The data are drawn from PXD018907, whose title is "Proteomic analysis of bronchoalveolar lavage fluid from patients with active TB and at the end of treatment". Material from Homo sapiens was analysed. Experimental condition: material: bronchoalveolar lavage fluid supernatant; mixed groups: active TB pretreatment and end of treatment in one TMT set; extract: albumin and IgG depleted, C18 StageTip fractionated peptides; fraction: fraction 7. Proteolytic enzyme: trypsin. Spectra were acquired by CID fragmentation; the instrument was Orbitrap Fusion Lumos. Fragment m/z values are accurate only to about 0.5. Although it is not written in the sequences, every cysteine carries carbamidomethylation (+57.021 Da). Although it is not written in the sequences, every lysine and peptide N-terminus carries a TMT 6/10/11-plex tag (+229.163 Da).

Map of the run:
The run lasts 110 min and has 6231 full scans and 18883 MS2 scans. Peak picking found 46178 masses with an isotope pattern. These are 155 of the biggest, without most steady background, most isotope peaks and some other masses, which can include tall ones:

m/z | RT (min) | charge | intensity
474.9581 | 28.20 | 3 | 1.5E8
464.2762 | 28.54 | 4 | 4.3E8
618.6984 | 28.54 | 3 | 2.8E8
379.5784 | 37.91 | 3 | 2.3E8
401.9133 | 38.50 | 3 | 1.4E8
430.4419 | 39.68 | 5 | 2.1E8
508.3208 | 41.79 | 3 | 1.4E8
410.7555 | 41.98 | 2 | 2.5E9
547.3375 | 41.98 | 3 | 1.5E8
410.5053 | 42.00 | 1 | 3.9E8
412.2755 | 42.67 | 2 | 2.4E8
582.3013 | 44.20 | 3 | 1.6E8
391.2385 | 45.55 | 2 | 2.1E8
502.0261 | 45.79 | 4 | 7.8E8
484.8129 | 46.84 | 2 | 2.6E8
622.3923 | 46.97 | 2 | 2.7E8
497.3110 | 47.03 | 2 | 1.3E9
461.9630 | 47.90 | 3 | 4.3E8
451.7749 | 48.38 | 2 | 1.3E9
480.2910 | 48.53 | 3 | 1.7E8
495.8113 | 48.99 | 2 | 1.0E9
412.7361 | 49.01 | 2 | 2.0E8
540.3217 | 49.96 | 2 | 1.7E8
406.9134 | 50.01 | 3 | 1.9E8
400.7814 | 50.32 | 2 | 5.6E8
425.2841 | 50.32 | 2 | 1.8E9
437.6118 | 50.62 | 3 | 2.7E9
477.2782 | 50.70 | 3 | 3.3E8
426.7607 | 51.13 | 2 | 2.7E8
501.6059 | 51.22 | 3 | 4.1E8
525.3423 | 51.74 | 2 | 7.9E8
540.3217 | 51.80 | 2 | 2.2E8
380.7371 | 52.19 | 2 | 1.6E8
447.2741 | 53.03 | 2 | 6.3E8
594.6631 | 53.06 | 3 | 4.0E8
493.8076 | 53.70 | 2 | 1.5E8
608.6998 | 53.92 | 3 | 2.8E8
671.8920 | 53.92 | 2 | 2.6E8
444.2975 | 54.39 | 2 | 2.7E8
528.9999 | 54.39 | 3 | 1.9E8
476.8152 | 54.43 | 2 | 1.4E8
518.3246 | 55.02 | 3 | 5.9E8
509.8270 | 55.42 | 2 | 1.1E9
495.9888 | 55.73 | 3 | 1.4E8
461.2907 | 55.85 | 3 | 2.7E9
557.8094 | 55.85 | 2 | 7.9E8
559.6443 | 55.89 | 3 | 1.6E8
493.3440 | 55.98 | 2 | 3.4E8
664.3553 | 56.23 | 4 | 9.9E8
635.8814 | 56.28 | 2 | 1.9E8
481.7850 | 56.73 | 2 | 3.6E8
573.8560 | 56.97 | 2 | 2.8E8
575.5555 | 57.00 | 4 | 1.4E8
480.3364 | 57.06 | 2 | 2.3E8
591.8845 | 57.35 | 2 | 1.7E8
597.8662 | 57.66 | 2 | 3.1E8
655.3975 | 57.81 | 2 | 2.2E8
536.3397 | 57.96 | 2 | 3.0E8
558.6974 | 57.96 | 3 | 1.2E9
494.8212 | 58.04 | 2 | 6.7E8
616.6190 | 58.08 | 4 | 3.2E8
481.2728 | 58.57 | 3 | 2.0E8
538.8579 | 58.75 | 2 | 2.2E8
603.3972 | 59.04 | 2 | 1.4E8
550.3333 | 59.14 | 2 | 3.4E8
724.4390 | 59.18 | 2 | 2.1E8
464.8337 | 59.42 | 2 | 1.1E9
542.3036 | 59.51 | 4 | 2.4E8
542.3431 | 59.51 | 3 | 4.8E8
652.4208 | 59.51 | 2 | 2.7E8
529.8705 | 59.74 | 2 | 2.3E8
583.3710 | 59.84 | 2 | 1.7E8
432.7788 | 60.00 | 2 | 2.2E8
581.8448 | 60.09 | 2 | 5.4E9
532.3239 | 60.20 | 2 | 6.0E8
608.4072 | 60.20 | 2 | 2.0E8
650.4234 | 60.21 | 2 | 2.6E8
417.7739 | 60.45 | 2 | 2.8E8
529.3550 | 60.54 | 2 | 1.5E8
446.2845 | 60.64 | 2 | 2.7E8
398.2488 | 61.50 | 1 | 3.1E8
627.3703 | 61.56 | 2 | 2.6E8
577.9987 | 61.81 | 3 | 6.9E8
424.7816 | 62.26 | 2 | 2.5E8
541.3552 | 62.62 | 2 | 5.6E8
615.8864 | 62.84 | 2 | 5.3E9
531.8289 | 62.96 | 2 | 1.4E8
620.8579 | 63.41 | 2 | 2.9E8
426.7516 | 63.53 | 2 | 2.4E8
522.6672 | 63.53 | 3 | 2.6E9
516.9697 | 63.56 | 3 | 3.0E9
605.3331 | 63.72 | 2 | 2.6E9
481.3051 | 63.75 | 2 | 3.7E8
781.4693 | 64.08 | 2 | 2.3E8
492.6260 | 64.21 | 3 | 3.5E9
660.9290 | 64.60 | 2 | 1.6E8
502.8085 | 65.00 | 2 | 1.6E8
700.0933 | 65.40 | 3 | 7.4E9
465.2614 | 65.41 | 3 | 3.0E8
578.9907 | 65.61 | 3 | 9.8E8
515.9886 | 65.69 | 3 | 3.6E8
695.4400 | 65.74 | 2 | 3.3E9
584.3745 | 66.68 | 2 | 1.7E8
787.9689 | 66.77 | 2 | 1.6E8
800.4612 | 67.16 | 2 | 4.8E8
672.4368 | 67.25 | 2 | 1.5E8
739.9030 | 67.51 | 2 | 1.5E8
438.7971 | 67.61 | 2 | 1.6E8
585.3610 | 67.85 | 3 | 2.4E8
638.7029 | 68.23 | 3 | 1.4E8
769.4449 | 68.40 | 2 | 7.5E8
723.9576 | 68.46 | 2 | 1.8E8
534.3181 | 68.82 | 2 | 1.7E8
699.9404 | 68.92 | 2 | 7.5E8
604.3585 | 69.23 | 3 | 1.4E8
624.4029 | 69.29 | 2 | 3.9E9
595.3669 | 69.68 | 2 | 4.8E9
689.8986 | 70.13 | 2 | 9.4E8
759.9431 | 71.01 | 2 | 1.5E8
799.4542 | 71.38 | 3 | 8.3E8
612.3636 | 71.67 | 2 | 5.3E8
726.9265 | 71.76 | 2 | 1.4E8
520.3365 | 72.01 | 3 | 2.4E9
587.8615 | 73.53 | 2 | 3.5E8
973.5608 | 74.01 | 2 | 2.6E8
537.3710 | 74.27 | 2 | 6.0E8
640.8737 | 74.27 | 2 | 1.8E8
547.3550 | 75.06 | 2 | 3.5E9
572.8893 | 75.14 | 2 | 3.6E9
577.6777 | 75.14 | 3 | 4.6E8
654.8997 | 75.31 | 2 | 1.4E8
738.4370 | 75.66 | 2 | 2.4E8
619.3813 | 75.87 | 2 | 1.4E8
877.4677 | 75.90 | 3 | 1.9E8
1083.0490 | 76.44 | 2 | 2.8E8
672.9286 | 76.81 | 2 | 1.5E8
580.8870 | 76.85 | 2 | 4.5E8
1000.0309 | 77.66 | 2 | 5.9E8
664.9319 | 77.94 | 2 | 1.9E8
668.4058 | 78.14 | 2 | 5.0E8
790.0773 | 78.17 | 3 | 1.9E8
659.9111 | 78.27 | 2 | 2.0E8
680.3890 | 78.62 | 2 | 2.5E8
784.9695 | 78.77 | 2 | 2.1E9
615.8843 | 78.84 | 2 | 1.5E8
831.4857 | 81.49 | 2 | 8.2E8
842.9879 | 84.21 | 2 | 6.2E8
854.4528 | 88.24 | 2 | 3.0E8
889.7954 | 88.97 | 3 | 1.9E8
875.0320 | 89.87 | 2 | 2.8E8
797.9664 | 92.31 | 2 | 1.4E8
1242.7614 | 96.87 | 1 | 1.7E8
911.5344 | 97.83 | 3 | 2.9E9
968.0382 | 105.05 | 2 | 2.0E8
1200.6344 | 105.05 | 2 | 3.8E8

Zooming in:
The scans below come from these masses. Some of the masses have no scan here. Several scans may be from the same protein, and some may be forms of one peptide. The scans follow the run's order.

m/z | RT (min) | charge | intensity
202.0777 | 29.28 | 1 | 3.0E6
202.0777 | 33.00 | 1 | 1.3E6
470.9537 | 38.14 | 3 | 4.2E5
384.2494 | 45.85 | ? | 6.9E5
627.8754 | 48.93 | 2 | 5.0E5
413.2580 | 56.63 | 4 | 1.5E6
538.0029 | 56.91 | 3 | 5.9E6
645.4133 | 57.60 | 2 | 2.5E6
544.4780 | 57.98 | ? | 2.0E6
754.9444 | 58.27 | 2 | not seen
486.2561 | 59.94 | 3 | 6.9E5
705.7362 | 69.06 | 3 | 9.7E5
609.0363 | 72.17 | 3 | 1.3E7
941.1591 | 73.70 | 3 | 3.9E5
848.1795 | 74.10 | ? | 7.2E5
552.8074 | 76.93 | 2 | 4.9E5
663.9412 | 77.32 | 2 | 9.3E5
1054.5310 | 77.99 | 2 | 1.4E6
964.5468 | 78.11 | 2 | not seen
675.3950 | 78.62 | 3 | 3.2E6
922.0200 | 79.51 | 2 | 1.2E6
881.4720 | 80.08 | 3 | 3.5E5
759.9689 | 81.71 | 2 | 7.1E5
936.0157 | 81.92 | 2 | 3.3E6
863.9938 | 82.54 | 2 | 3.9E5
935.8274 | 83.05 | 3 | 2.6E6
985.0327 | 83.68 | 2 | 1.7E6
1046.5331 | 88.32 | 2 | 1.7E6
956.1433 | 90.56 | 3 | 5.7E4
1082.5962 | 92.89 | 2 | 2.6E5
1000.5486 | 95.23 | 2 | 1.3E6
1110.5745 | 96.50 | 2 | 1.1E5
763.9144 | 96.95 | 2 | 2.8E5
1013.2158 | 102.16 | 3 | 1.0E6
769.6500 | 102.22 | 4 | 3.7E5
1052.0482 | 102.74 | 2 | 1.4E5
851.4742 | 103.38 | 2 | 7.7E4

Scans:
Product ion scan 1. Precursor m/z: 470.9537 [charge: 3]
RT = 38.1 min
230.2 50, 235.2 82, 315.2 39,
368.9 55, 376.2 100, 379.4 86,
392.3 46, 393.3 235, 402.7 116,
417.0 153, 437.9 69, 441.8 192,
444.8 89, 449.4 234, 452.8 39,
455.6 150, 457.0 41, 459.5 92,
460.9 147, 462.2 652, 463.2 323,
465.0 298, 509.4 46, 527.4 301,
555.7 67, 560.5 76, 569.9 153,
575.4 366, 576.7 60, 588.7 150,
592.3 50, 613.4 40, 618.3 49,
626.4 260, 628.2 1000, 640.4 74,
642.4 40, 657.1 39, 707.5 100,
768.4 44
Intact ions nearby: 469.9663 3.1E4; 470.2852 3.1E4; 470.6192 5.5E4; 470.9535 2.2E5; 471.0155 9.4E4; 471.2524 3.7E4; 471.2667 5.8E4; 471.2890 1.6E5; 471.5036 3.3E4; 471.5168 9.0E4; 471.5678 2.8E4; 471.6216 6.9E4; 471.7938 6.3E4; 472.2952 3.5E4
Rank 1: RASIQYSK
Assignment confidence: 98%
Protein: ADP-ribosyl cyclase/cyclic ADP-ribose hydrolase 2 (BST1, Q10588)
Labelled peaks: 376.2 = y1; 626.4 = y3; 393.3 = b5++; 527.4 = b3-NH3; 640.4 = b4-NH3; 465.0 = precursor-H2O+++

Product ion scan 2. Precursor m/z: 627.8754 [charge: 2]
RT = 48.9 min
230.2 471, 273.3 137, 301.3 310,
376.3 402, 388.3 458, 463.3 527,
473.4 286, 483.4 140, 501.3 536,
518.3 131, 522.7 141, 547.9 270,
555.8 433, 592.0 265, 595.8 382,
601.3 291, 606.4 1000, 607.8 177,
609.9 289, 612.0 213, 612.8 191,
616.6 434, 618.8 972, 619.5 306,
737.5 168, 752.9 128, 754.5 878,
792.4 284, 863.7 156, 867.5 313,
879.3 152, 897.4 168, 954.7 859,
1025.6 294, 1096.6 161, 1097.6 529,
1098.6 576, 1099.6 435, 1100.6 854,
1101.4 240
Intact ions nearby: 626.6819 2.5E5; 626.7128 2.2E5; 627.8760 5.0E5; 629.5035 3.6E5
Rank 1: ASIQYSK
Assignment confidence: 95%
Protein: ADP-ribosyl cyclase/cyclic ADP-ribose hydrolase 2 (BST1, Q10588)
Labelled peaks: 376.3 = y1; 463.3 = y2; 754.5 = y4; 867.5 = y5; 954.7 = y6; 301.3 = b1; 388.3 = b2; 501.3 = b3; 792.4 = b5; 737.5 = y4-NH3; 483.4 = b3-H2O; 273.3 = a1; 473.4 = a3; 618.8 = precursor-H2O++

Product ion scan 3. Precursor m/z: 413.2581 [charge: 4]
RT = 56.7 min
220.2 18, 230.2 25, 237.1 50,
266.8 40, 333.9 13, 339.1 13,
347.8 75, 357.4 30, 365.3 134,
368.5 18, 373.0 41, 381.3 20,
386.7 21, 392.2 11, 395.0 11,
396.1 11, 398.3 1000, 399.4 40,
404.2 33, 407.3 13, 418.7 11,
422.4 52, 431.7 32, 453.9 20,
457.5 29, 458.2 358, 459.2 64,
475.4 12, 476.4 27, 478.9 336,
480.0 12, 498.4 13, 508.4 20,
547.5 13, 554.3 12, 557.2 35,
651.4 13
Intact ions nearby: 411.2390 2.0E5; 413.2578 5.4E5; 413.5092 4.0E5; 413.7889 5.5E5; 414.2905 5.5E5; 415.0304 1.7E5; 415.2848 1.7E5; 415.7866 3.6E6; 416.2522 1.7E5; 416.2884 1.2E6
Rank 1: IDVHLVPDRK
Assignment confidence: 99%
Protein: Complement factor H (CFH, P08603)
Labelled peaks: 266.8 = y2++; 422.4 = y5++; 478.9 = y6++; 365.3 = y7+++; 398.3 = y8+++; 458.2 = b2; 557.2 = b3; 347.8 = b4++; 404.2 = b5++; 453.9 = b6++; 459.2 = b2 isotope

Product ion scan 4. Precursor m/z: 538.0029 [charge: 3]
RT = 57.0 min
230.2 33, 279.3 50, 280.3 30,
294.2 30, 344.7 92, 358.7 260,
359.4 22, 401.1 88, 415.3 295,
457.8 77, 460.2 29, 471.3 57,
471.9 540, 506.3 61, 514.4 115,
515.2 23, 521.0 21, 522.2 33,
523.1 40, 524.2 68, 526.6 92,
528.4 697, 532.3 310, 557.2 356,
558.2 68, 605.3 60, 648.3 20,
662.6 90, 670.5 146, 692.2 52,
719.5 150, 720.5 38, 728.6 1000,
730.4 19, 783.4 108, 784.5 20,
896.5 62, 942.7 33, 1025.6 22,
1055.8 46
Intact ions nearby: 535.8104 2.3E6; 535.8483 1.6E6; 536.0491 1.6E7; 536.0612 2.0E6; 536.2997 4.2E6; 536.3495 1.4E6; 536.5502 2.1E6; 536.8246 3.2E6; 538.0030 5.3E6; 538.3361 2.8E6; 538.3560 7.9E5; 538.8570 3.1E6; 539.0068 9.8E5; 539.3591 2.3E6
Rank 1: KELLLPGNNR
Assignment confidence: 99%
Protein: Intercellular adhesion molecule 1 (ICAM1, P05362)
Labelled peaks: 460.2 = y4; 557.2 = y5; 279.3 = y5++; 670.5 = y6; 783.4 = y7; 896.5 = y8; 1025.6 = y9; 294.2 = b1++; 358.7 = b2++; 415.3 = b3++; 942.7 = b4; 471.9 = b4++; 1055.8 = b5; 528.4 = b5++; 605.3 = b7++; 662.6 = b8++; 719.5 = b9++; 532.3 = precursor-H2O+++; 558.2 = y5 isotope; 784.5 = y7 isotope

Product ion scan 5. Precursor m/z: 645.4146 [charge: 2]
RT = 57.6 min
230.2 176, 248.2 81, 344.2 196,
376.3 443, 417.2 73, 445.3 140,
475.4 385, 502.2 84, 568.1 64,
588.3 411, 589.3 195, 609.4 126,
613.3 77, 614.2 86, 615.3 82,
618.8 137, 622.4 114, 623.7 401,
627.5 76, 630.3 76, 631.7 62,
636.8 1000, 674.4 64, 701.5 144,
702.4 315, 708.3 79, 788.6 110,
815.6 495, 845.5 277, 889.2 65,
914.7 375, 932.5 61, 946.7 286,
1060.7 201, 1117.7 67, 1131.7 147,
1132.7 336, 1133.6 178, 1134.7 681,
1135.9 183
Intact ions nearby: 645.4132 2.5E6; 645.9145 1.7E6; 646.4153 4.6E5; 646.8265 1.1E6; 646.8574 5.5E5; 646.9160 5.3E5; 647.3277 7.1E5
Rank 1: NTGSLIVK
Assignment confidence: 99%
Protein: Contactin-6 (CNTN6, Q9UQ52)
Labelled peaks: 376.3 = y1; 475.4 = y2; 588.3 = y3; 701.5 = y4; 788.6 = y5; 845.5 = y6; 946.7 = y7; 344.2 = b1; 445.3 = b2; 502.2 = b3; 702.4 = b5; 815.6 = b6; 914.7 = b7; 417.2 = a2; 674.4 = a5; 636.8 = precursor-H2O++

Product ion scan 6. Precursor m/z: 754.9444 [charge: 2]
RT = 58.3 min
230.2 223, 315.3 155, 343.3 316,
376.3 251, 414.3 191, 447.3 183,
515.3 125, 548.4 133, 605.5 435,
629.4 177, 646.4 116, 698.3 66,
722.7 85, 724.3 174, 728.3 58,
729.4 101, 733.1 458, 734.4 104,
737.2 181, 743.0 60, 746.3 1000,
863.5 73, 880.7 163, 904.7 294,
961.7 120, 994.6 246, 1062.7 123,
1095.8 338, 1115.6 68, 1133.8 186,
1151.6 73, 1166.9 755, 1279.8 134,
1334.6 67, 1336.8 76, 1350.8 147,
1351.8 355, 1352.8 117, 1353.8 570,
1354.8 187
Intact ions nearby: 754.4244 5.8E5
Rank 1: IATNQFGTAK
Assignment confidence: 99%
Protein: Contactin-6 (CNTN6, Q9UQ52)
Labelled peaks: 376.3 = y1; 447.3 = y2; 548.4 = y3; 605.5 = y4; 880.7 = y6; 994.6 = y7; 1095.8 = y8; 1166.9 = y9; 343.3 = b1; 414.3 = b2; 515.3 = b3; 629.4 = b4; 904.7 = b6; 961.7 = b7; 1062.7 = b8; 1133.8 = b9; 734.4 = y5-H2O; 863.5 = y6-NH3; 1115.6 = b9-H2O; 315.3 = a1; 729.4 = a5; 746.3 = precursor-H2O++

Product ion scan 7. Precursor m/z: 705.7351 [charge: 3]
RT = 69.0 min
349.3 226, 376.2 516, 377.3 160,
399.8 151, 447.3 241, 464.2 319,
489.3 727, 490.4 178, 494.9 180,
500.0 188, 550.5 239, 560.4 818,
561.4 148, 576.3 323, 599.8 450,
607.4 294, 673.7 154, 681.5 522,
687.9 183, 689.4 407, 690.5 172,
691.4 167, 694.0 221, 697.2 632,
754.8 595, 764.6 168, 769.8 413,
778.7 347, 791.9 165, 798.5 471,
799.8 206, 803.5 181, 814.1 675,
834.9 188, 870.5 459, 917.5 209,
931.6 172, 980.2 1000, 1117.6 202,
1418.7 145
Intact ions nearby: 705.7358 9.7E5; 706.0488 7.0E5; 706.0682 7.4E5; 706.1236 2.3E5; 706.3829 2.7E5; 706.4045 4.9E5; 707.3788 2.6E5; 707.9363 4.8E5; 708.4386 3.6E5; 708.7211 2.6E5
Rank 1: FAQINQGESITHALK
Assignment confidence: 99%
Protein: Adenylyl cyclase-associated protein 1 (CAP1, Q01518)
Labelled peaks: 376.2 = y1; 489.3 = y2; 560.4 = y3; 798.5 = y5; 399.8 = y5++; 500.0 = y7++; 834.9 = y13++; 576.3 = b3; 689.4 = b4; 803.5 = b5; 931.6 = b6; 494.9 = b7++; 1117.6 = b8; 1418.7 = b11; 778.7 = b12++; 814.1 = b13++; 550.5 = b8-H2O++; 349.3 = a1 or y4++; 377.3 = y1 isotope; 490.4 = y2 isotope; 561.4 = y3 isotope; 690.5 = b4 isotope

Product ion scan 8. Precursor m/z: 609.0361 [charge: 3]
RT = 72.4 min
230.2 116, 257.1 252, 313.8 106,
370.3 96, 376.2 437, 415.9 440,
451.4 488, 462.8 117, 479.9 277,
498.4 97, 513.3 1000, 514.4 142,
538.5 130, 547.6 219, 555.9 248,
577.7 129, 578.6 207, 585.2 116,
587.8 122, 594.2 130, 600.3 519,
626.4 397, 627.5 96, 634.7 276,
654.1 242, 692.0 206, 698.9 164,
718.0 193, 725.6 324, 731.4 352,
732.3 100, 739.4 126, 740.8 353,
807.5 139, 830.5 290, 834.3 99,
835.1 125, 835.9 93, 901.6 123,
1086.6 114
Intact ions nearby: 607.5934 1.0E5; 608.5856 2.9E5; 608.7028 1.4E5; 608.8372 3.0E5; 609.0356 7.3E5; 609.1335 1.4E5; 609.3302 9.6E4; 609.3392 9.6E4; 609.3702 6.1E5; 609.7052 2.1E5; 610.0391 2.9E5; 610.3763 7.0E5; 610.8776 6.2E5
Rank 1: SATLEVAGQLIHK
Assignment confidence: 99%
Protein: Intercellular adhesion molecule 1 (ICAM1, P05362)
Labelled peaks: 376.2 = y1; 513.3 = y2; 257.1 = y2++; 626.4 = y3; 313.8 = y3++; 739.4 = y4; 462.8 = y6++; 498.4 = y7++; 731.4 = b5; 830.5 = b6; 415.9 = b6++; 901.6 = b7; 451.4 = b7++; 479.9 = b8++; 1086.6 = b9; 600.3 = b10++; 725.6 = b12++; 370.3 = y4++ or b2-H2O; 514.4 = y2 isotope; 627.5 = y3 isotope; 732.3 = b5 isotope

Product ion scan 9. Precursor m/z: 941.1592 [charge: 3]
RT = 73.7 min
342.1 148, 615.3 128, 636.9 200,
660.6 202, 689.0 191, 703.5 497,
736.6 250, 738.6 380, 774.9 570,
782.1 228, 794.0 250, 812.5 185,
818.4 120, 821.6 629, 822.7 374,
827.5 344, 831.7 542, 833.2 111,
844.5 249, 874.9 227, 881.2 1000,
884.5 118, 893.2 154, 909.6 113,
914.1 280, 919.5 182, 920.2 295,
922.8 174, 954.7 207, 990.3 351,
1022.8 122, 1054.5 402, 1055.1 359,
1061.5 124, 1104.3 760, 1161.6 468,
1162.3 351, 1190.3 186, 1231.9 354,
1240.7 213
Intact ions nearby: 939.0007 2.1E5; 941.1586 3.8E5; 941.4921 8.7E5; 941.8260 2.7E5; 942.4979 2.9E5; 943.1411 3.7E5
Rank 1: LAGKPTHVNVSVVM[+15.9949]AEVDGTCY
Assignment confidence: 99%
Protein: Isoform 1 of Immunoglobulin heavy constant alpha 1 (IGHA1, P01876-1)
Labelled peaks: 342.1 = y2; 615.3 = y5; 914.1 = y8; 1061.5 = y9; 689.0 = b9++; 738.6 = b10++; 782.1 = b11++; 831.7 = b12++; 881.2 = b13++; 954.7 = b14++; 636.9 = b14+++; 990.3 = b15++; 660.6 = b15+++; 1054.5 = b16++; 703.5 = b16+++; 1104.3 = b17++; 736.6 = b17+++; 1161.6 = b18++; 774.9 = b18+++; 1190.3 = b19++; 794.0 = b19+++; 827.5 = b20+++ or y21+++

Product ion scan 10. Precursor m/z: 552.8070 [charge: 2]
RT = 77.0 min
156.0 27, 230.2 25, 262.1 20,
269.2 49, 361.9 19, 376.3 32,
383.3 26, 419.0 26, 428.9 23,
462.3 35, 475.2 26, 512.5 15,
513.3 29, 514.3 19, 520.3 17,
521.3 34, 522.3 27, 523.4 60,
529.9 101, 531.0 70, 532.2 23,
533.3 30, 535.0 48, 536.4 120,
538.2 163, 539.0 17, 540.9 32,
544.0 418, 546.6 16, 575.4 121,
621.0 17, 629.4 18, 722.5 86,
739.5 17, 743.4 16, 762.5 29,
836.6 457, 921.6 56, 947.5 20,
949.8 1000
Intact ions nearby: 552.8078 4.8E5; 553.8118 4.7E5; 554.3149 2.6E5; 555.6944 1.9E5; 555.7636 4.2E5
Rank 1: TMLFNIH
Assignment confidence: 99%
Protein: Glycerol kinase (GK, P32189) (or a close relative)
Labelled peaks: 156.0 = y1; 269.2 = y2; 383.3 = y3; 529.9 = y4; 462.3 = b2; 575.4 = b3; 722.5 = b4; 836.6 = b5; 949.8 = b6; 513.3 = y4-NH3; 921.6 = a6; 544.0 = precursor-H2O++

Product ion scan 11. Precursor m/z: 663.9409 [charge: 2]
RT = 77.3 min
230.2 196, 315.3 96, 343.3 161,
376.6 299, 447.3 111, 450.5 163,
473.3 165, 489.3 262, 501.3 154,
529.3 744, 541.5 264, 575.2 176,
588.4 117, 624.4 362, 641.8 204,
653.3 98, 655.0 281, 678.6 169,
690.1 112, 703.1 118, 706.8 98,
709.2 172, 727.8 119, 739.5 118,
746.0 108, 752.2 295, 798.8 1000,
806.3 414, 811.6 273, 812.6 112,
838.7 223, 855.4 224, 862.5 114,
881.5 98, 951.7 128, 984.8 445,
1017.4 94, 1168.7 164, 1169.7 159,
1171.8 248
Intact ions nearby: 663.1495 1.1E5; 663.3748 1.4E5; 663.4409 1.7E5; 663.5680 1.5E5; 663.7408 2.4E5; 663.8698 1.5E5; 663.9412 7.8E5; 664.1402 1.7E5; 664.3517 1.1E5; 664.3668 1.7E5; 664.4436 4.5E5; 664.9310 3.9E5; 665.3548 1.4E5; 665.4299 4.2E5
Rank 1: IGEPLVLK
Assignment confidence: 98%
Protein: Advanced glycosylation end product-specific receptor (AGER, Q15109)
Labelled peaks: 376.6 = y1; 489.3 = y2; 588.4 = y3; 798.8 = y5; 984.8 = y7; 343.3 = b1; 529.3 = b3; 739.5 = b5; 838.7 = b6; 951.7 = b7; 315.3 = a1; 501.3 = a3; 655.0 = precursor-H2O++

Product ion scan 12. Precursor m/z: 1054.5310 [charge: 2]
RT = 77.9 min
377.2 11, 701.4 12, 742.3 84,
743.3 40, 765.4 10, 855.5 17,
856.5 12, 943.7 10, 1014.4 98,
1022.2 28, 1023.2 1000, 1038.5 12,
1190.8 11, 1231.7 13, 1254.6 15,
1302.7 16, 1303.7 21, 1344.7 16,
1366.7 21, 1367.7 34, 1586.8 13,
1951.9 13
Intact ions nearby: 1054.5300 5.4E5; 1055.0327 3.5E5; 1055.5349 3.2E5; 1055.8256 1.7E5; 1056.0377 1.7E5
Rank 1: FSYDLSQCINQM[+15.9949]K
Assignment confidence: 90%
Protein: Golgi membrane protein 1 (GOLM1, Q8NBJ4)
Labelled peaks: 765.4 = y4; 1038.5 = y6; 1366.7 = y9; 377.2 = b1; 742.3 = b4; 855.5 = b5; 743.3 = b4 isotope

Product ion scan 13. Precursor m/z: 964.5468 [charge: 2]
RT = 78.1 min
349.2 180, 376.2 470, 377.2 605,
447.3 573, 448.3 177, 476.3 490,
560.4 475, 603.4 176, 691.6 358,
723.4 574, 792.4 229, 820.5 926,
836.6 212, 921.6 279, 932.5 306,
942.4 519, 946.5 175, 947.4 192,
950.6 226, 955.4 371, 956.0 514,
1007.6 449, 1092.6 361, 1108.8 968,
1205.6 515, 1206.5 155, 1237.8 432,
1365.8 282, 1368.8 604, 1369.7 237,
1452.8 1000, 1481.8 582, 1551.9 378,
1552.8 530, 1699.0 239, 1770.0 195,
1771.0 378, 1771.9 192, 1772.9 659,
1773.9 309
Rank 1: FVSQETGNLYIAK
Assignment confidence: 99%
Protein: Contactin-6 (CNTN6, Q9UQ52) (or a close relative)
Labelled peaks: 376.2 = y1; 447.3 = y2; 560.4 = y3; 723.4 = y4; 836.6 = y5; 950.6 = y6; 1007.6 = y7; 1108.8 = y8; 1237.8 = y9; 1365.8 = y10; 1452.8 = y11; 1551.9 = y12; 377.2 = b1; 476.3 = b2; 691.6 = b4; 820.5 = b5; 921.6 = b6; 1092.6 = b8; 1205.6 = b9; 1368.8 = b10; 1481.8 = b11; 1552.8 = b12; 349.2 = a1; 792.4 = a5; 956.0 = precursor-H2O++; 1206.5 = b9 isotope; 1369.7 = b10 isotope

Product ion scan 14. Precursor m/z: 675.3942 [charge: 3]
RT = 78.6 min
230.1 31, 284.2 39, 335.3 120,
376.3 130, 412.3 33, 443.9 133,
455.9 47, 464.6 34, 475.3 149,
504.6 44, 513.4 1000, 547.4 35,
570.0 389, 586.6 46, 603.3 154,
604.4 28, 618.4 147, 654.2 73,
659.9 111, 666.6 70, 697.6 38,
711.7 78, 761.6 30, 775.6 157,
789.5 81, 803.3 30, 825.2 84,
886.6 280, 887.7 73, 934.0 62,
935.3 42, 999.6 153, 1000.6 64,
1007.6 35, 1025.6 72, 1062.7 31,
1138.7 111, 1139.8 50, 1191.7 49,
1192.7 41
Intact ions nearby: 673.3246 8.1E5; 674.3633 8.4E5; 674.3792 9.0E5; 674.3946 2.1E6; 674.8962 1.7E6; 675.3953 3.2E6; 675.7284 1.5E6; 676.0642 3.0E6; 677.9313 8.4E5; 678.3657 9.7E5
Rank 1: RAPDLQDLPWQVK
Assignment confidence: 99%
Protein: Vitamin K-dependent protein Z (PROZ, P22891)
Labelled peaks: 376.3 = y1; 475.3 = y2; 603.3 = y3; 789.5 = y4; 886.6 = y5; 443.9 = y5++; 999.6 = y6; 335.3 = b4++; 455.9 = b6++; 1025.6 = b7; 513.4 = b7++; 1138.7 = b8; 570.0 = b8++; 618.4 = b9++; 711.7 = b10++; 825.2 = b12++; 1007.6 = b7-H2O; 775.6 = b11++ or y11-H2O++; 604.4 = y3 isotope; 887.7 = y5 isotope; 1000.6 = y6 isotope; 1139.8 = b8 isotope

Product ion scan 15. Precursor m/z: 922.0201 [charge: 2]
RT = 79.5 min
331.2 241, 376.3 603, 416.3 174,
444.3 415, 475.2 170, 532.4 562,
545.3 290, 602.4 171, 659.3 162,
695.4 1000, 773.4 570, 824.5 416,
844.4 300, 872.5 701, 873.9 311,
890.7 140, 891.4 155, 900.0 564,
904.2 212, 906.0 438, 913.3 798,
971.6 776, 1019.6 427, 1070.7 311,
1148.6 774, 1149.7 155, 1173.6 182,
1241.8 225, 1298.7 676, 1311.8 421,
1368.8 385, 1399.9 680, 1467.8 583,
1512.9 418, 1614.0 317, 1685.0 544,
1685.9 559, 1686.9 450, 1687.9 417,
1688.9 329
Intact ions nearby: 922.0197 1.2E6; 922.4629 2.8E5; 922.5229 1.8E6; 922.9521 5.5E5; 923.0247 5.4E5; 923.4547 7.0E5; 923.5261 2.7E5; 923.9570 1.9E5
Rank 1: TLTGGNVFEYGVK
Assignment confidence: 99%
Protein: Complement factor H (CFH, P08603)
Labelled peaks: 376.3 = y1; 475.2 = y2; 532.4 = y3; 695.4 = y4; 824.5 = y5; 971.6 = y6; 1070.7 = y7; 1241.8 = y9; 1298.7 = y10; 1399.9 = y11; 1512.9 = y12; 331.2 = b1; 444.3 = b2; 545.3 = b3; 602.4 = b4; 659.3 = b5; 773.4 = b6; 872.5 = b7; 1019.6 = b8; 1148.6 = b9; 1311.8 = b10; 1368.8 = b11; 1467.8 = b12; 416.3 = a2; 844.4 = a7; 913.3 = precursor-H2O++; 1149.7 = b9 isotope

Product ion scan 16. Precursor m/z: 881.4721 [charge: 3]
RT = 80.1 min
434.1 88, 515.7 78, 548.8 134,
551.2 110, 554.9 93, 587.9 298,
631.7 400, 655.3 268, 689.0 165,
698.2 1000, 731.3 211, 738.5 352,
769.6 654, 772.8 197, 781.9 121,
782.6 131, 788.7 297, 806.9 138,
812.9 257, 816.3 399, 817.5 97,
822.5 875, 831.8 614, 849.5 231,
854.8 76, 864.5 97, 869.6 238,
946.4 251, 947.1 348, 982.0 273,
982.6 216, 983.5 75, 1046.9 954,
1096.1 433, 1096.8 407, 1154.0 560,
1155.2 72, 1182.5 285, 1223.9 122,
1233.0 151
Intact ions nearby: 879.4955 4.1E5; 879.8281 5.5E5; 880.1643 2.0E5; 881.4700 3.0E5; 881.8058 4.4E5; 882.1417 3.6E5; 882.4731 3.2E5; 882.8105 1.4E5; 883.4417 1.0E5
Relative to scan 9, this peptide measures about 179.06 Da lighter. The peaks in common include that scan's b9++, b10++, b11++ and b12++.
Rank 1: LAGKPTHVNVSVVMAEVDGTC
Assignment confidence: 99%
Protein: Isoform 1 of Immunoglobulin heavy constant alpha 1 (IGHA1, P01876-1)
Labelled peaks: 551.2 = y5; 689.0 = b9++; 738.5 = b10++; 781.9 = b11++; 831.8 = b12++; 554.9 = b12+++; 587.9 = b13+++; 946.4 = b14++; 982.0 = b15++; 655.3 = b15+++; 1046.9 = b16++; 698.2 = b16+++; 1096.1 = b17++; 1154.0 = b18++; 769.6 = b18+++; 1182.5 = b19++; 788.7 = b19+++; 1233.0 = b20++; 434.1 = y4-H2O; 1223.9 = b20-H2O++; 631.7 = b14+++ or b8++; 822.5 = b12-H2O++ or b20+++

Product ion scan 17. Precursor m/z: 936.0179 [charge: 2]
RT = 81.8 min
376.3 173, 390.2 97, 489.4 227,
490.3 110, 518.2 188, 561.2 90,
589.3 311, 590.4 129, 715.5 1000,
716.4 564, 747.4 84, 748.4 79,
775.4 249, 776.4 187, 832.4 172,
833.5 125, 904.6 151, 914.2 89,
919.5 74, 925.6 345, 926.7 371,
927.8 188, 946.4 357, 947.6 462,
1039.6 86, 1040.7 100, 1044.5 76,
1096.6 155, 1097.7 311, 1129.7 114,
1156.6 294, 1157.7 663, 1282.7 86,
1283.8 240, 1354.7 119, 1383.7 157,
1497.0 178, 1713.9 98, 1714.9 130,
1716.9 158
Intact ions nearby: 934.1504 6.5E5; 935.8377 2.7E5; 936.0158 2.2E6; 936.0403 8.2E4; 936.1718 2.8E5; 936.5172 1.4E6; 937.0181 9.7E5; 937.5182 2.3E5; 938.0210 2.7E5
Rank 1: CQAWGNPLPELK
Assignment confidence: 99%
Protein: Intercellular adhesion molecule 1 (ICAM1, P05362)
Labelled peaks: 376.3 = y1; 489.4 = y2; 715.5 = y4; 925.6 = y6; 1039.6 = y7; 1096.6 = y8; 1282.7 = y9; 390.2 = b1; 518.2 = b2; 589.3 = b3; 775.4 = b4; 832.4 = b5; 946.4 = b6; 1156.6 = b8; 561.2 = a3; 747.4 = a4; 926.7 = precursor-H2O++; 590.4 = b3 isotope; 716.4 = y4 isotope

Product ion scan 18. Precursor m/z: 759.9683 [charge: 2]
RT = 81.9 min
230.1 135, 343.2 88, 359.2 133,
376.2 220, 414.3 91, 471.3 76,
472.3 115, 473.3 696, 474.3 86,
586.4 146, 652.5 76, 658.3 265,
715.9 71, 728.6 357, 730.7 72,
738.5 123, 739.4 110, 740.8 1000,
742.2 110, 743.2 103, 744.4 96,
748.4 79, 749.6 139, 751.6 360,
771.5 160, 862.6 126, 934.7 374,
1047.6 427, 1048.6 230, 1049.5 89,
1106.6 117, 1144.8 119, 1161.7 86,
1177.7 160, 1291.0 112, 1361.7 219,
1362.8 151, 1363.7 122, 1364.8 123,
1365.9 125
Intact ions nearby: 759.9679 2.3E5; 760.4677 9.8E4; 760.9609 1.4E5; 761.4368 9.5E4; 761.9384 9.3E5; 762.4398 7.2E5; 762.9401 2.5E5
Rank 1: LAGPVAEYLK
Assignment confidence: 99%
Protein: Adenylyl cyclase-associated protein 1 (CAP1, Q01518)
Labelled peaks: 376.2 = y1; 652.5 = y3; 343.2 = b1; 414.3 = b2; 738.5 = b6; 359.2 = y1-NH3; 472.3 = y2-NH3

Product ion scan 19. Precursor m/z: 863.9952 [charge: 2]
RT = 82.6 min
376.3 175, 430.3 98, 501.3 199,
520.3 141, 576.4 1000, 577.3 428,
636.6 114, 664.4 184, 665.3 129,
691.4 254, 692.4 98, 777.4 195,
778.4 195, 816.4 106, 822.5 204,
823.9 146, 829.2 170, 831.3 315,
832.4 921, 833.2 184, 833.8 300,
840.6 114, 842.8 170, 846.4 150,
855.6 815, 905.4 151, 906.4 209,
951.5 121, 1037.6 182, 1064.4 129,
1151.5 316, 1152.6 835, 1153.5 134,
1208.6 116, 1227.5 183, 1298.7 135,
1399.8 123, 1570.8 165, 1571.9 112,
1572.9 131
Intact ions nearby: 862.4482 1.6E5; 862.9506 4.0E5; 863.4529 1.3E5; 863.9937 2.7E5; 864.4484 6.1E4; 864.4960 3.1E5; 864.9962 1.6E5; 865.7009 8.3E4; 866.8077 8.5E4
Rank 1: SIAYLQMN[+0.9840]SLK
Assignment confidence: 99%
Protein: Immunoglobulin heavy variable 3-49 (IGHV3-49, A0A0A0MS15)
Labelled peaks: 376.3 = y1; 576.4 = y3; 691.4 = y4; 822.5 = y5; 430.3 = b2; 501.3 = b3; 664.4 = b4; 777.4 = b5; 905.4 = b6; 1151.5 = b8; 1208.6 = y8-H2O; 577.3 = y3 isotope; 692.4 = y4 isotope

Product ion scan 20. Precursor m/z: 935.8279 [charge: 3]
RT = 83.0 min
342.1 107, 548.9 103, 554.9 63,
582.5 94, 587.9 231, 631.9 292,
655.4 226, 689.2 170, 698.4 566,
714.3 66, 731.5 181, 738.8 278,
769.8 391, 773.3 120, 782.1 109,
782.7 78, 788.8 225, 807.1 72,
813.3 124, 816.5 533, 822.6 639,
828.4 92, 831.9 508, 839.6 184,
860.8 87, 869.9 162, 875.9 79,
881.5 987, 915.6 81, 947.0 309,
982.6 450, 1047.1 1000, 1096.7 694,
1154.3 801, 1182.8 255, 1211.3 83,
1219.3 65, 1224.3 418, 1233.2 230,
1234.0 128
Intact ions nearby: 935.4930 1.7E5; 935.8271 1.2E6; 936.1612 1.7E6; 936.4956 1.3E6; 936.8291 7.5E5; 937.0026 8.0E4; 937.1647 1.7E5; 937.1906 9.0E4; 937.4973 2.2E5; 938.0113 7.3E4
Relative to scan 9, this peptide measures about 15.99 Da lighter. The peaks in common include scan 9's b9++, b10++, b11++, b12++ and y2. Shifted by that mass, divided by the ion's charge: scan 9's b14++ to 947.0, b15++ to 982.6, b15+++ to 655.4, b16+++ to 698.4, b17+++ to 731.5.
Rank 1: LAGKPTHVNVSVVMAEVDGTCY
Assignment confidence: 99%
Protein: Isoform 1 of Immunoglobulin heavy constant alpha 1 (IGHA1, P01876-1)
Labelled peaks: 342.1 = y2; 714.3 = y6; 828.4 = b4; 582.5 = b7++; 689.2 = b9++; 738.8 = b10++; 782.1 = b11++; 831.9 = b12++; 554.9 = b12+++; 587.9 = b13+++; 947.0 = b14++; 982.6 = b15++; 655.4 = b15+++; 1047.1 = b16++; 698.4 = b16+++; 731.5 = b17+++; 769.8 = b18+++; 788.8 = b19+++; 1233.2 = b20++; 875.9 = b21+++; 631.9 = b8++ or b14+++; 881.5 = b13++ or y16-H2O++

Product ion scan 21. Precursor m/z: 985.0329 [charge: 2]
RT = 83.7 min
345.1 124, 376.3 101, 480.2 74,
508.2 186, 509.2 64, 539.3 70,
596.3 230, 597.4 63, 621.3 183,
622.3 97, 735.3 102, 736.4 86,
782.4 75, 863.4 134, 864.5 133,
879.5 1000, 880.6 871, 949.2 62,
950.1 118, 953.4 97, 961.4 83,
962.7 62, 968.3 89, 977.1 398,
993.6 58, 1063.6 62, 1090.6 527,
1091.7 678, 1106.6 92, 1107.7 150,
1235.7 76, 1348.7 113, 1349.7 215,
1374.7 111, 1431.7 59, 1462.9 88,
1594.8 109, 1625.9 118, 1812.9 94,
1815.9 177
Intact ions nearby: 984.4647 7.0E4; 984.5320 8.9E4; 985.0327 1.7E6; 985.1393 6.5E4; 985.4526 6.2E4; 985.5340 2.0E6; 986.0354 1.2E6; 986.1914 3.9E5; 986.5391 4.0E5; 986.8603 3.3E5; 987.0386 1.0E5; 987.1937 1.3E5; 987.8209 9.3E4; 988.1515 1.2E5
Rank 1: DYINQNLPWGYK
Assignment confidence: 99%
Protein: Alpha-2-HS-glycoprotein (AHSG, P02765)
Labelled peaks: 376.3 = y1; 539.3 = y2; 596.3 = y3; 782.4 = y4; 879.5 = y5; 1106.6 = y7; 1348.7 = y9; 345.1 = b1; 508.2 = b2; 621.3 = b3; 735.3 = b4; 863.4 = b5; 1090.6 = b7; 480.2 = a2; 509.2 = b2 isotope; 597.4 = y3 isotope; 622.3 = b3 isotope

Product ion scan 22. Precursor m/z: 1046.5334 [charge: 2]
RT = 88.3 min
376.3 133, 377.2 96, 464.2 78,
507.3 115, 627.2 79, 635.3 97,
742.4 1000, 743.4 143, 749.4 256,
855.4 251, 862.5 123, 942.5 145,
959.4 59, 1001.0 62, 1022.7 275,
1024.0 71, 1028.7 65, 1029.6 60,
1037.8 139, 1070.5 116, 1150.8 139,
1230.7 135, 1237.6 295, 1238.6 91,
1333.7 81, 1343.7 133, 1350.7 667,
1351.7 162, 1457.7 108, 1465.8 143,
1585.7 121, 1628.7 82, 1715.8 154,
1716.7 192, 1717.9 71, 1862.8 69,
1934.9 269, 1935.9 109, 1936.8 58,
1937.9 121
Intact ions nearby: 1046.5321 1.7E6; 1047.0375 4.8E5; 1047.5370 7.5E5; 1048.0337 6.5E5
Compared with scan 12, the neutral mass is about 16.00 Da lighter. Shared peaks include that scan's b1, b4 and b5. Shifted by that mass: scan 12's y4 to 749.4, y6 to 1022.7, y9 to 1350.7.
Rank 1: FSYDLSQCINQMK
Assignment confidence: 99%
Protein: Golgi membrane protein 1 (GOLM1, Q8NBJ4)
Labelled peaks: 376.3 = y1; 507.3 = y2; 635.3 = y3; 749.4 = y4; 862.5 = y5; 1022.7 = y6; 1150.8 = y7; 1237.6 = y8; 1350.7 = y9; 1465.8 = y10; 1628.7 = y11; 1715.8 = y12; 377.2 = b1; 464.2 = b2; 627.2 = b3; 742.4 = b4; 855.4 = b5; 942.5 = b6; 1070.5 = b7; 1230.7 = b8; 1343.7 = b9; 1457.7 = b10; 1585.7 = b11; 1716.7 = b12; 1333.7 = y9-NH3; 1037.8 = precursor-H2O++; 743.4 = b4 isotope; 1238.6 = y8 isotope; 1351.7 = y9 isotope; 1717.9 = b12 isotope

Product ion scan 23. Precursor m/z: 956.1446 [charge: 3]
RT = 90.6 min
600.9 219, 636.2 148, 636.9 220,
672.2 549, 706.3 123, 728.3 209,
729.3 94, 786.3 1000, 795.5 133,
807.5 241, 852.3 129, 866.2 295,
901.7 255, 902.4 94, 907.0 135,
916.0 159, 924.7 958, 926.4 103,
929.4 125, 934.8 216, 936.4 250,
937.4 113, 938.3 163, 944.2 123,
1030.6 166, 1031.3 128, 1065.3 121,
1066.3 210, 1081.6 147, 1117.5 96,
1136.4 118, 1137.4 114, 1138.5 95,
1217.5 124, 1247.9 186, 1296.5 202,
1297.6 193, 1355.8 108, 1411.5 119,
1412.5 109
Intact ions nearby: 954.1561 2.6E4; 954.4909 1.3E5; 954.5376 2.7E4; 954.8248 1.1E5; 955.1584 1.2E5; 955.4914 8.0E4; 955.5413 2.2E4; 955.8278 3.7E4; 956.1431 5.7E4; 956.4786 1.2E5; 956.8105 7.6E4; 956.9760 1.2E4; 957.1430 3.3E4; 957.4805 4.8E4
Rank 1: AWRPALYLAALDCAEETNSAVCR
Assignment confidence: 99%
Protein: Sulfhydryl oxidase 1 (QSOX1, O00391)
Labelled peaks: 807.5 = y7; 936.4 = y8; 1065.3 = y9; 1136.4 = y10; 1296.5 = y11; 1411.5 = y12; 924.7 = b6; 600.9 = b8++; 672.2 = b10++; 786.3 = b12++; 866.2 = b13++; 901.7 = b14++; 1030.6 = b16++; 1217.5 = b20++; 706.3 = y6 or y12++; 937.4 = y8 isotope; 1297.6 = y11 isotope; 1412.5 = y12 isotope

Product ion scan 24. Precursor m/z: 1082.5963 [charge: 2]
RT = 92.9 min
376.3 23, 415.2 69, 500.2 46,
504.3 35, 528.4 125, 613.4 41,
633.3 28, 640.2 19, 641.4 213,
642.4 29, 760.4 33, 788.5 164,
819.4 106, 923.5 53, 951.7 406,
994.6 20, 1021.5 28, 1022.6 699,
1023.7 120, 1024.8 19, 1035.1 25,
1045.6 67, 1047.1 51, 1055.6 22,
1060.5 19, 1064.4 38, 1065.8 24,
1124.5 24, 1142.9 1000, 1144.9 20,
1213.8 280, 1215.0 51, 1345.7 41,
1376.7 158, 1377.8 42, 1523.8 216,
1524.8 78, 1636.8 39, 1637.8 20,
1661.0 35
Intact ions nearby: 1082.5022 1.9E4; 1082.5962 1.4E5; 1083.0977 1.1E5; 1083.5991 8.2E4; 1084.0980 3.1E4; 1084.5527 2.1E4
Rank 1: GQLIFYAPPEWEQK
Assignment confidence: 99%
Protein: Contactin-6 (CNTN6, Q9UQ52)
Labelled peaks: 376.3 = y1; 504.3 = y2; 633.3 = y3; 819.4 = y4; 1045.6 = y6; 1142.9 = y7; 1213.8 = y8; 1376.7 = y9; 1523.8 = y10; 1636.8 = y11; 415.2 = b2; 528.4 = b3; 641.4 = b4; 788.5 = b5; 951.7 = b6; 1022.6 = b7; 1345.7 = b10; 1661.0 = b12; 1124.5 = y7-H2O; 500.2 = a3; 613.4 = a4; 760.4 = a5; 923.5 = a6; 994.6 = a7; 642.4 = b4 isotope; 1023.7 = b7 isotope; 1215.0 = y8 isotope; 1377.8 = y9 isotope; 1524.8 = y10 isotope; 1637.8 = y11 isotope

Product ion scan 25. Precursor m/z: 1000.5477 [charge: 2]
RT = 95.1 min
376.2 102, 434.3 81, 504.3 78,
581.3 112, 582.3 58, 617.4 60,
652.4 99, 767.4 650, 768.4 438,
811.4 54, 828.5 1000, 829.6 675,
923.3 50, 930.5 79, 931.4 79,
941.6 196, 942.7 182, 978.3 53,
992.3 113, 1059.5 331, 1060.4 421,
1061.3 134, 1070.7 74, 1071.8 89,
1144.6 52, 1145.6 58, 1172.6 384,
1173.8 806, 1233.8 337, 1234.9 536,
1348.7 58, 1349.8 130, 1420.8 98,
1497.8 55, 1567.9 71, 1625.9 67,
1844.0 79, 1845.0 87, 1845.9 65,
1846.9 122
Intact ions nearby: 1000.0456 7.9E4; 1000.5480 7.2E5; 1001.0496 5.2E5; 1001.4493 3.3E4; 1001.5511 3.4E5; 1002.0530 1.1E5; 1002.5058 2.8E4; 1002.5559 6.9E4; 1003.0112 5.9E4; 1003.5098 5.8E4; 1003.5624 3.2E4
Rank 1: GFFADYEIPNLQK
Assignment confidence: 99%
Protein: ADP-ribosyl cyclase/cyclic ADP-ribose hydrolase 2 (BST1, Q10588)
Labelled peaks: 376.2 = y1; 504.3 = y2; 617.4 = y3; 828.5 = y5; 941.6 = y6; 1070.7 = y7; 1233.8 = y8; 1348.7 = y9; 434.3 = b2; 581.3 = b3; 652.4 = b4; 767.4 = b5; 930.5 = b6; 1059.5 = b7; 1172.6 = b8; 811.4 = y5-NH3; 1144.6 = a8; 992.3 = precursor-NH3++; 582.3 = b3 isotope; 829.6 = y5 isotope

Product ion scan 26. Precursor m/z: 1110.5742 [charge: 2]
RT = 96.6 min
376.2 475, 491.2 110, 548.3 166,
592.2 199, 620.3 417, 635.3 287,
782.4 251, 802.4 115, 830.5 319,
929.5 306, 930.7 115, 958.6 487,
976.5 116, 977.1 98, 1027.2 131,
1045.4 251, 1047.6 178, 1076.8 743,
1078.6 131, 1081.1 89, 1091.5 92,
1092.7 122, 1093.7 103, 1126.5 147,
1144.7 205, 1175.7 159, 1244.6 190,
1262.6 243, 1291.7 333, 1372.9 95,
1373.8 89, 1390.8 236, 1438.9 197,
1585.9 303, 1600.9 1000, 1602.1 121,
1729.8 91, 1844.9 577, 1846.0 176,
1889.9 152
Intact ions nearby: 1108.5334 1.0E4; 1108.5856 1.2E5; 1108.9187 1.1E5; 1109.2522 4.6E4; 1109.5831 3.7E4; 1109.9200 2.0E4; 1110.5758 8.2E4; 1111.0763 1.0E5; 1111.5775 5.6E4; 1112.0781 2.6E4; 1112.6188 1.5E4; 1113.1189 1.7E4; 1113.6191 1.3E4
Rank 1: TCEPIQSVFFFSGDK
Assignment confidence: 99%
Protein: Vitronectin (VTN, P04004)
Labelled peaks: 376.2 = y1; 548.3 = y3; 635.3 = y4; 782.4 = y5; 929.5 = y6; 1076.8 = y7; 1175.7 = y8; 1262.6 = y9; 1390.8 = y10; 1600.9 = y12; 1889.9 = y14; 620.3 = b3; 830.5 = b5; 958.6 = b6; 1045.4 = b7; 1144.7 = b8; 1291.7 = b9; 1438.9 = b10; 1585.9 = b11; 1844.9 = b14; 1244.6 = y9-H2O; 1126.5 = b8-H2O; 592.2 = a3; 802.4 = a5; 491.2 = b2 or y2; 1729.8 = b13 or y13; 930.7 = y6 isotope; 1602.1 = y12 isotope; 1846.0 = b14 isotope

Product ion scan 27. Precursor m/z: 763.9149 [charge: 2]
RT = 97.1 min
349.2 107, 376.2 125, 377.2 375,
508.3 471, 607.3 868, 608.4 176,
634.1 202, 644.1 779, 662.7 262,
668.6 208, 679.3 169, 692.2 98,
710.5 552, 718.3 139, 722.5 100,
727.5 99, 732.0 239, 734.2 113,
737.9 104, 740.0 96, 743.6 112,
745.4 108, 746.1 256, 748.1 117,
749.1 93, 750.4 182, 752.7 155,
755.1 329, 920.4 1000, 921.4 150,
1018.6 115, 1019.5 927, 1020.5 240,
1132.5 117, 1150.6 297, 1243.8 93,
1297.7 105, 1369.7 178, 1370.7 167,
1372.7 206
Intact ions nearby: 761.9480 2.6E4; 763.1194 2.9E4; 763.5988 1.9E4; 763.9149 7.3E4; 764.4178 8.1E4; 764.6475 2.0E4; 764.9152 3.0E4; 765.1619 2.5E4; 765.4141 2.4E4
Rank 1: FMPLSDVLYGR
Assignment confidence: 99%
Protein: ADP-ribosyl cyclase/cyclic ADP-ribose hydrolase 2 (BST1, Q10588)
Labelled peaks: 607.3 = y5; 722.5 = y6; 1019.5 = y9; 1150.6 = y10; 377.2 = b1; 718.3 = b4; 920.4 = b6; 349.2 = a1; 508.3 = y4 or b2; 755.1 = precursor-H2O++; 608.4 = y5 isotope; 921.4 = b6 isotope; 1020.5 = y9 isotope

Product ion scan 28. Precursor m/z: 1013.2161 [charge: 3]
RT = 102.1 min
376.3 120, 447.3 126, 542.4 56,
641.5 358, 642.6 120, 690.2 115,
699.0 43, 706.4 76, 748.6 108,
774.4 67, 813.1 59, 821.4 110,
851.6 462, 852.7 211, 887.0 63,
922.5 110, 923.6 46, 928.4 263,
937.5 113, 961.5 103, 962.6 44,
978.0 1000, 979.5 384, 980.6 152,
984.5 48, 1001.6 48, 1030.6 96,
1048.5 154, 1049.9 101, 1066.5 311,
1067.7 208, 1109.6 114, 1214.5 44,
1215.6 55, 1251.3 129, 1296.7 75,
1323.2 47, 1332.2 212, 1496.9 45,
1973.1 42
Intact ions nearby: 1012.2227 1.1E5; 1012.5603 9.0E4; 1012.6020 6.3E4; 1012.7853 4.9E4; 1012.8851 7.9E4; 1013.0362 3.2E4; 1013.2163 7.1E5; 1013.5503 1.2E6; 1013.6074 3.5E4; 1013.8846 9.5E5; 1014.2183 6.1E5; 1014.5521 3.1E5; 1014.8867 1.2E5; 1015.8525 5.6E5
Rank 1: AQLVPLPPSTYVEFTVSGTDCVAK
Assignment confidence: 90%
Protein: Alpha-2-HS-glycoprotein (AHSG, P02765)
Labelled peaks: 376.3 = y1; 447.3 = y2; 706.4 = y4; 821.4 = y5; 922.5 = y6; 979.5 = y7; 1066.5 = y8; 542.4 = b3; 641.5 = b4; 851.6 = b6; 699.0 = b11++; 748.6 = b12++; 937.5 = b15++; 1109.6 = b19++; 961.5 = y7-H2O; 1048.5 = y8-H2O; 1215.6 = b10-H2O; 928.4 = b15-H2O++; 978.0 = b16-H2O++; 1049.9 = b18-H2O++; 642.6 = b4 isotope; 852.7 = b6 isotope; 923.6 = y6 isotope; 962.6 = y7-H2O isotope; 980.6 = y7 isotope; 1067.7 = y8 isotope

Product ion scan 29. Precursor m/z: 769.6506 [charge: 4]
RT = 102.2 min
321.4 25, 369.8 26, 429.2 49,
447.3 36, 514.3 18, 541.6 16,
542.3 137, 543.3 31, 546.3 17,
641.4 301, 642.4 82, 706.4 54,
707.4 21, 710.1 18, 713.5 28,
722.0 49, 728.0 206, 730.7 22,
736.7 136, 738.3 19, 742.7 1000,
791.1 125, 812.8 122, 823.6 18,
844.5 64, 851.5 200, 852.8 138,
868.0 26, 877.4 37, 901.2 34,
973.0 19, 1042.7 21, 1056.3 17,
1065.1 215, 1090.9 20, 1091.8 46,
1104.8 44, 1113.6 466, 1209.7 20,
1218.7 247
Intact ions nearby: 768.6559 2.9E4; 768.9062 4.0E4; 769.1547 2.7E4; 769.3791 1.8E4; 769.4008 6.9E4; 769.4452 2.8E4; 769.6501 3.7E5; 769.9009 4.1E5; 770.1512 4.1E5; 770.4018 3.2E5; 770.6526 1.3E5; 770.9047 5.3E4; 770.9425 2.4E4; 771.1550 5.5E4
Rank 1: AQLVPLPPSTYVEFTVSGTDCVAK with a calcium ion in place of two protons (+37.947 Da) (unlocalised)
Assignment confidence: 40%
Next best: other 60%
Protein: Alpha-2-HS-glycoprotein (AHSG, P02765), if the peptide is right
Labelled peaks: 447.3 = y2; 706.4 = y4; 791.1 = y12++; 429.2 = b2; 542.3 = b3; 641.4 = b4; 369.8 = b5++; 851.5 = b6; 812.8 = b13++; 877.4 = b14-H2O++; 543.3 = b3 isotope; 642.4 = b4 isotope; 707.4 = y4 isotope

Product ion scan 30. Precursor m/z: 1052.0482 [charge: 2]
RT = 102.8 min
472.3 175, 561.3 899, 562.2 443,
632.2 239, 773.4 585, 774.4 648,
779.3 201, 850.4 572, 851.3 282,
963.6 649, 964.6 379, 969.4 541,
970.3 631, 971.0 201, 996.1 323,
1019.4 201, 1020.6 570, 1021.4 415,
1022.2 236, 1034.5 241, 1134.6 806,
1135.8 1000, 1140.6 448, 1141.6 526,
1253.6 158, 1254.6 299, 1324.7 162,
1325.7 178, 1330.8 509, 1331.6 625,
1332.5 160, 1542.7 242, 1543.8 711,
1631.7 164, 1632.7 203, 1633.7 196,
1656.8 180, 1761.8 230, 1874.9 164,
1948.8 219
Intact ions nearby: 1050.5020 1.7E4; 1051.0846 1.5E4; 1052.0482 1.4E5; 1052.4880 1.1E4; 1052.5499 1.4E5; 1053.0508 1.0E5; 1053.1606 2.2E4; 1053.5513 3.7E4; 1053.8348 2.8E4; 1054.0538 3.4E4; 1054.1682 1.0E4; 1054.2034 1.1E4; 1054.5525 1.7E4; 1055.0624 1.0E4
Rank 1: LECFALGNPVPDISWR
Assignment confidence: 99%
Protein: Contactin-6 (CNTN6, Q9UQ52)
Labelled peaks: 561.3 = y4; 773.4 = y6; 969.4 = y8; 1140.6 = y10; 1253.6 = y11; 1324.7 = y12; 1631.7 = y14; 472.3 = b2; 632.2 = b3; 779.3 = b4; 850.4 = b5; 963.6 = b6; 1020.6 = b7; 1134.6 = b8; 1330.8 = b10; 1542.7 = b12; 562.2 = y4 isotope; 851.3 = b5 isotope; 964.6 = b6 isotope; 1021.4 = b7 isotope; 1632.7 = y14 isotope

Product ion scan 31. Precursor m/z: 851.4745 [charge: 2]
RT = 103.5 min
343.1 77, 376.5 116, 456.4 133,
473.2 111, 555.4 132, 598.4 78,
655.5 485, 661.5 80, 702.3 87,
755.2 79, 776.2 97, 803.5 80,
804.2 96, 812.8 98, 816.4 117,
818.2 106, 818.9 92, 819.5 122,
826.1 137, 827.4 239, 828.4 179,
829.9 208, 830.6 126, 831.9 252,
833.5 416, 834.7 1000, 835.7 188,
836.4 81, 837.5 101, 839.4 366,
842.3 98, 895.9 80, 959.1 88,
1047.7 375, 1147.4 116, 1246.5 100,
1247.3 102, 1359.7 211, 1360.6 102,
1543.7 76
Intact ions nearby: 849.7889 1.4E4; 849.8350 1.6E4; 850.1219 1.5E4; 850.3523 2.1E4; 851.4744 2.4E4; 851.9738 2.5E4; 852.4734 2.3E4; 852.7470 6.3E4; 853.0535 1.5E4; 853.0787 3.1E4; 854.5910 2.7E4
Rank 1: ILVFTEDGYFLR
Assignment confidence: 99%
Protein: NHL repeat-containing protein 3 (NHLRC3, Q5JS37)
Labelled peaks: 598.4 = y4; 655.5 = y5; 1147.4 = y9; 1246.5 = y10; 1359.7 = y11; 343.1 = b1; 456.4 = b2; 555.4 = b3; 702.3 = b4; 803.5 = b5; 1047.7 = b7; 842.3 = precursor-H2O++; 1360.6 = y11 isotope

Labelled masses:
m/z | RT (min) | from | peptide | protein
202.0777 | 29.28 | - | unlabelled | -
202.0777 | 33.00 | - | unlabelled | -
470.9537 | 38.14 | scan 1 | RASIQYSK | BST1
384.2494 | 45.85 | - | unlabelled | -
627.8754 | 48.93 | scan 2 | ASIQYSK | BST1
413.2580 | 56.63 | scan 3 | IDVHLVPDRK | CFH
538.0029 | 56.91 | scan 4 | KELLLPGNNR | ICAM1
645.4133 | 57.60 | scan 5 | NTGSLIVK | CNTN6
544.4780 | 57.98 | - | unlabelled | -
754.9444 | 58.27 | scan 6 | IATNQFGTAK | CNTN6
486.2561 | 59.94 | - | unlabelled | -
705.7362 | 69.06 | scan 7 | FAQINQGESITHALK | CAP1
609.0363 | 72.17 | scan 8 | SATLEVAGQLIHK | ICAM1
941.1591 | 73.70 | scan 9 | LAGKPTHVNVSVVM[+15.9949]AEVDGTCY | IGHA1
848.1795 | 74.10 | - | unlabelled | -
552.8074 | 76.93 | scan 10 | TMLFNIH | GK (or a close relative)
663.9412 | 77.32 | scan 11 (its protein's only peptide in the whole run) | IGEPLVLK | AGER (rests on one peptide)
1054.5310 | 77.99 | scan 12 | FSYDLSQCINQM[+15.9949]K | GOLM1
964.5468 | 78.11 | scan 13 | FVSQETGNLYIAK | CNTN6 (or a close relative)
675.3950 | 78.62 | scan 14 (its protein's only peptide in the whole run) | RAPDLQDLPWQVK | PROZ (rests on one peptide)
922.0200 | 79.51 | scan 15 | TLTGGNVFEYGVK | CFH
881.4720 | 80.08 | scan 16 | LAGKPTHVNVSVVMAEVDGTC | IGHA1
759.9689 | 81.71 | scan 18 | LAGPVAEYLK | CAP1
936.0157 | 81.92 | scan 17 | CQAWGNPLPELK | ICAM1
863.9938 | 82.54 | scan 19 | SIAYLQMN[+0.9840]SLK | IGHV3-49
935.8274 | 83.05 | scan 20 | LAGKPTHVNVSVVMAEVDGTCY | IGHA1
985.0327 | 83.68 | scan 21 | DYINQNLPWGYK | AHSG
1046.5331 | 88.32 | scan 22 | FSYDLSQCINQMK | GOLM1
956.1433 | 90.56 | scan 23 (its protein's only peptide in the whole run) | AWRPALYLAALDCAEETNSAVCR | QSOX1 (rests on one peptide)
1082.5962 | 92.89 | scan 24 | GQLIFYAPPEWEQK | CNTN6
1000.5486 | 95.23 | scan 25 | GFFADYEIPNLQK | BST1
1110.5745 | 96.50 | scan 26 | TCEPIQSVFFFSGDK | VTN
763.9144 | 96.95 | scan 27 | FMPLSDVLYGR | BST1
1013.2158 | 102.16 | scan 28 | AQLVPLPPSTYVEFTVSGTDCVAK | AHSG
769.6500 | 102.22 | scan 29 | AQLVPLPPSTYVEFTVSGTDCVAK, carrying a calcium ion in place of two protons (+37.947 Da) at an undetermined site (only a guess) | AHSG, if the peptide is right
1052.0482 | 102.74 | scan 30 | LECFALGNPVPDISWR | CNTN6
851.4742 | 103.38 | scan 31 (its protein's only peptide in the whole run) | ILVFTEDGYFLR | NHLRC3 (rests on one peptide)

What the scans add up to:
- Scans 1, 2, 25 and 27: 4 peptides of ADP-ribosyl cyclase/cyclic ADP-ribose hydrolase 2 (BST1, Q10588). These scans cover residues 126-136, 174-181 and 204-216 of its 318 residues.
- Scans 3 and 15: 2 peptides of Complement factor H (CFH, P08603). These scans cover residues 97-109 and 574-583 of its 1231 residues.
- Scans 4, 8 and 17: 3 peptides of Intercellular adhesion molecule 1 (ICAM1, P05362). These scans cover residues 67-76, 372-384 and 419-430 of its 532 residues.
- Scans 5, 6, 13, 24 and 30: 5 peptides of Contactin-6 (CNTN6, Q9UQ52). These scans cover residues 173-185, 247-262, 310-323 and 480-497 of its 1028 residues. 1 of the peptides could also come from a close relative.
- Scans 7 and 18: 2 peptides of Adenylyl cyclase-associated protein 1 (CAP1, Q01518). These scans cover residues 51-60 and 258-272 of its 475 residues.
- Scans 9, 16 and 20: 2 peptides of Isoform 1 of Immunoglobulin heavy constant alpha 1 (IGHA1, P01876-1). These scans cover residues 332-353 of its 353 residues.
- Scans 21 and 28: 2 peptides of Alpha-2-HS-glycoprotein (AHSG, P02765). These scans cover residues 46-57 and 188-211 of its 367 residues. Scan 29 may belong here too.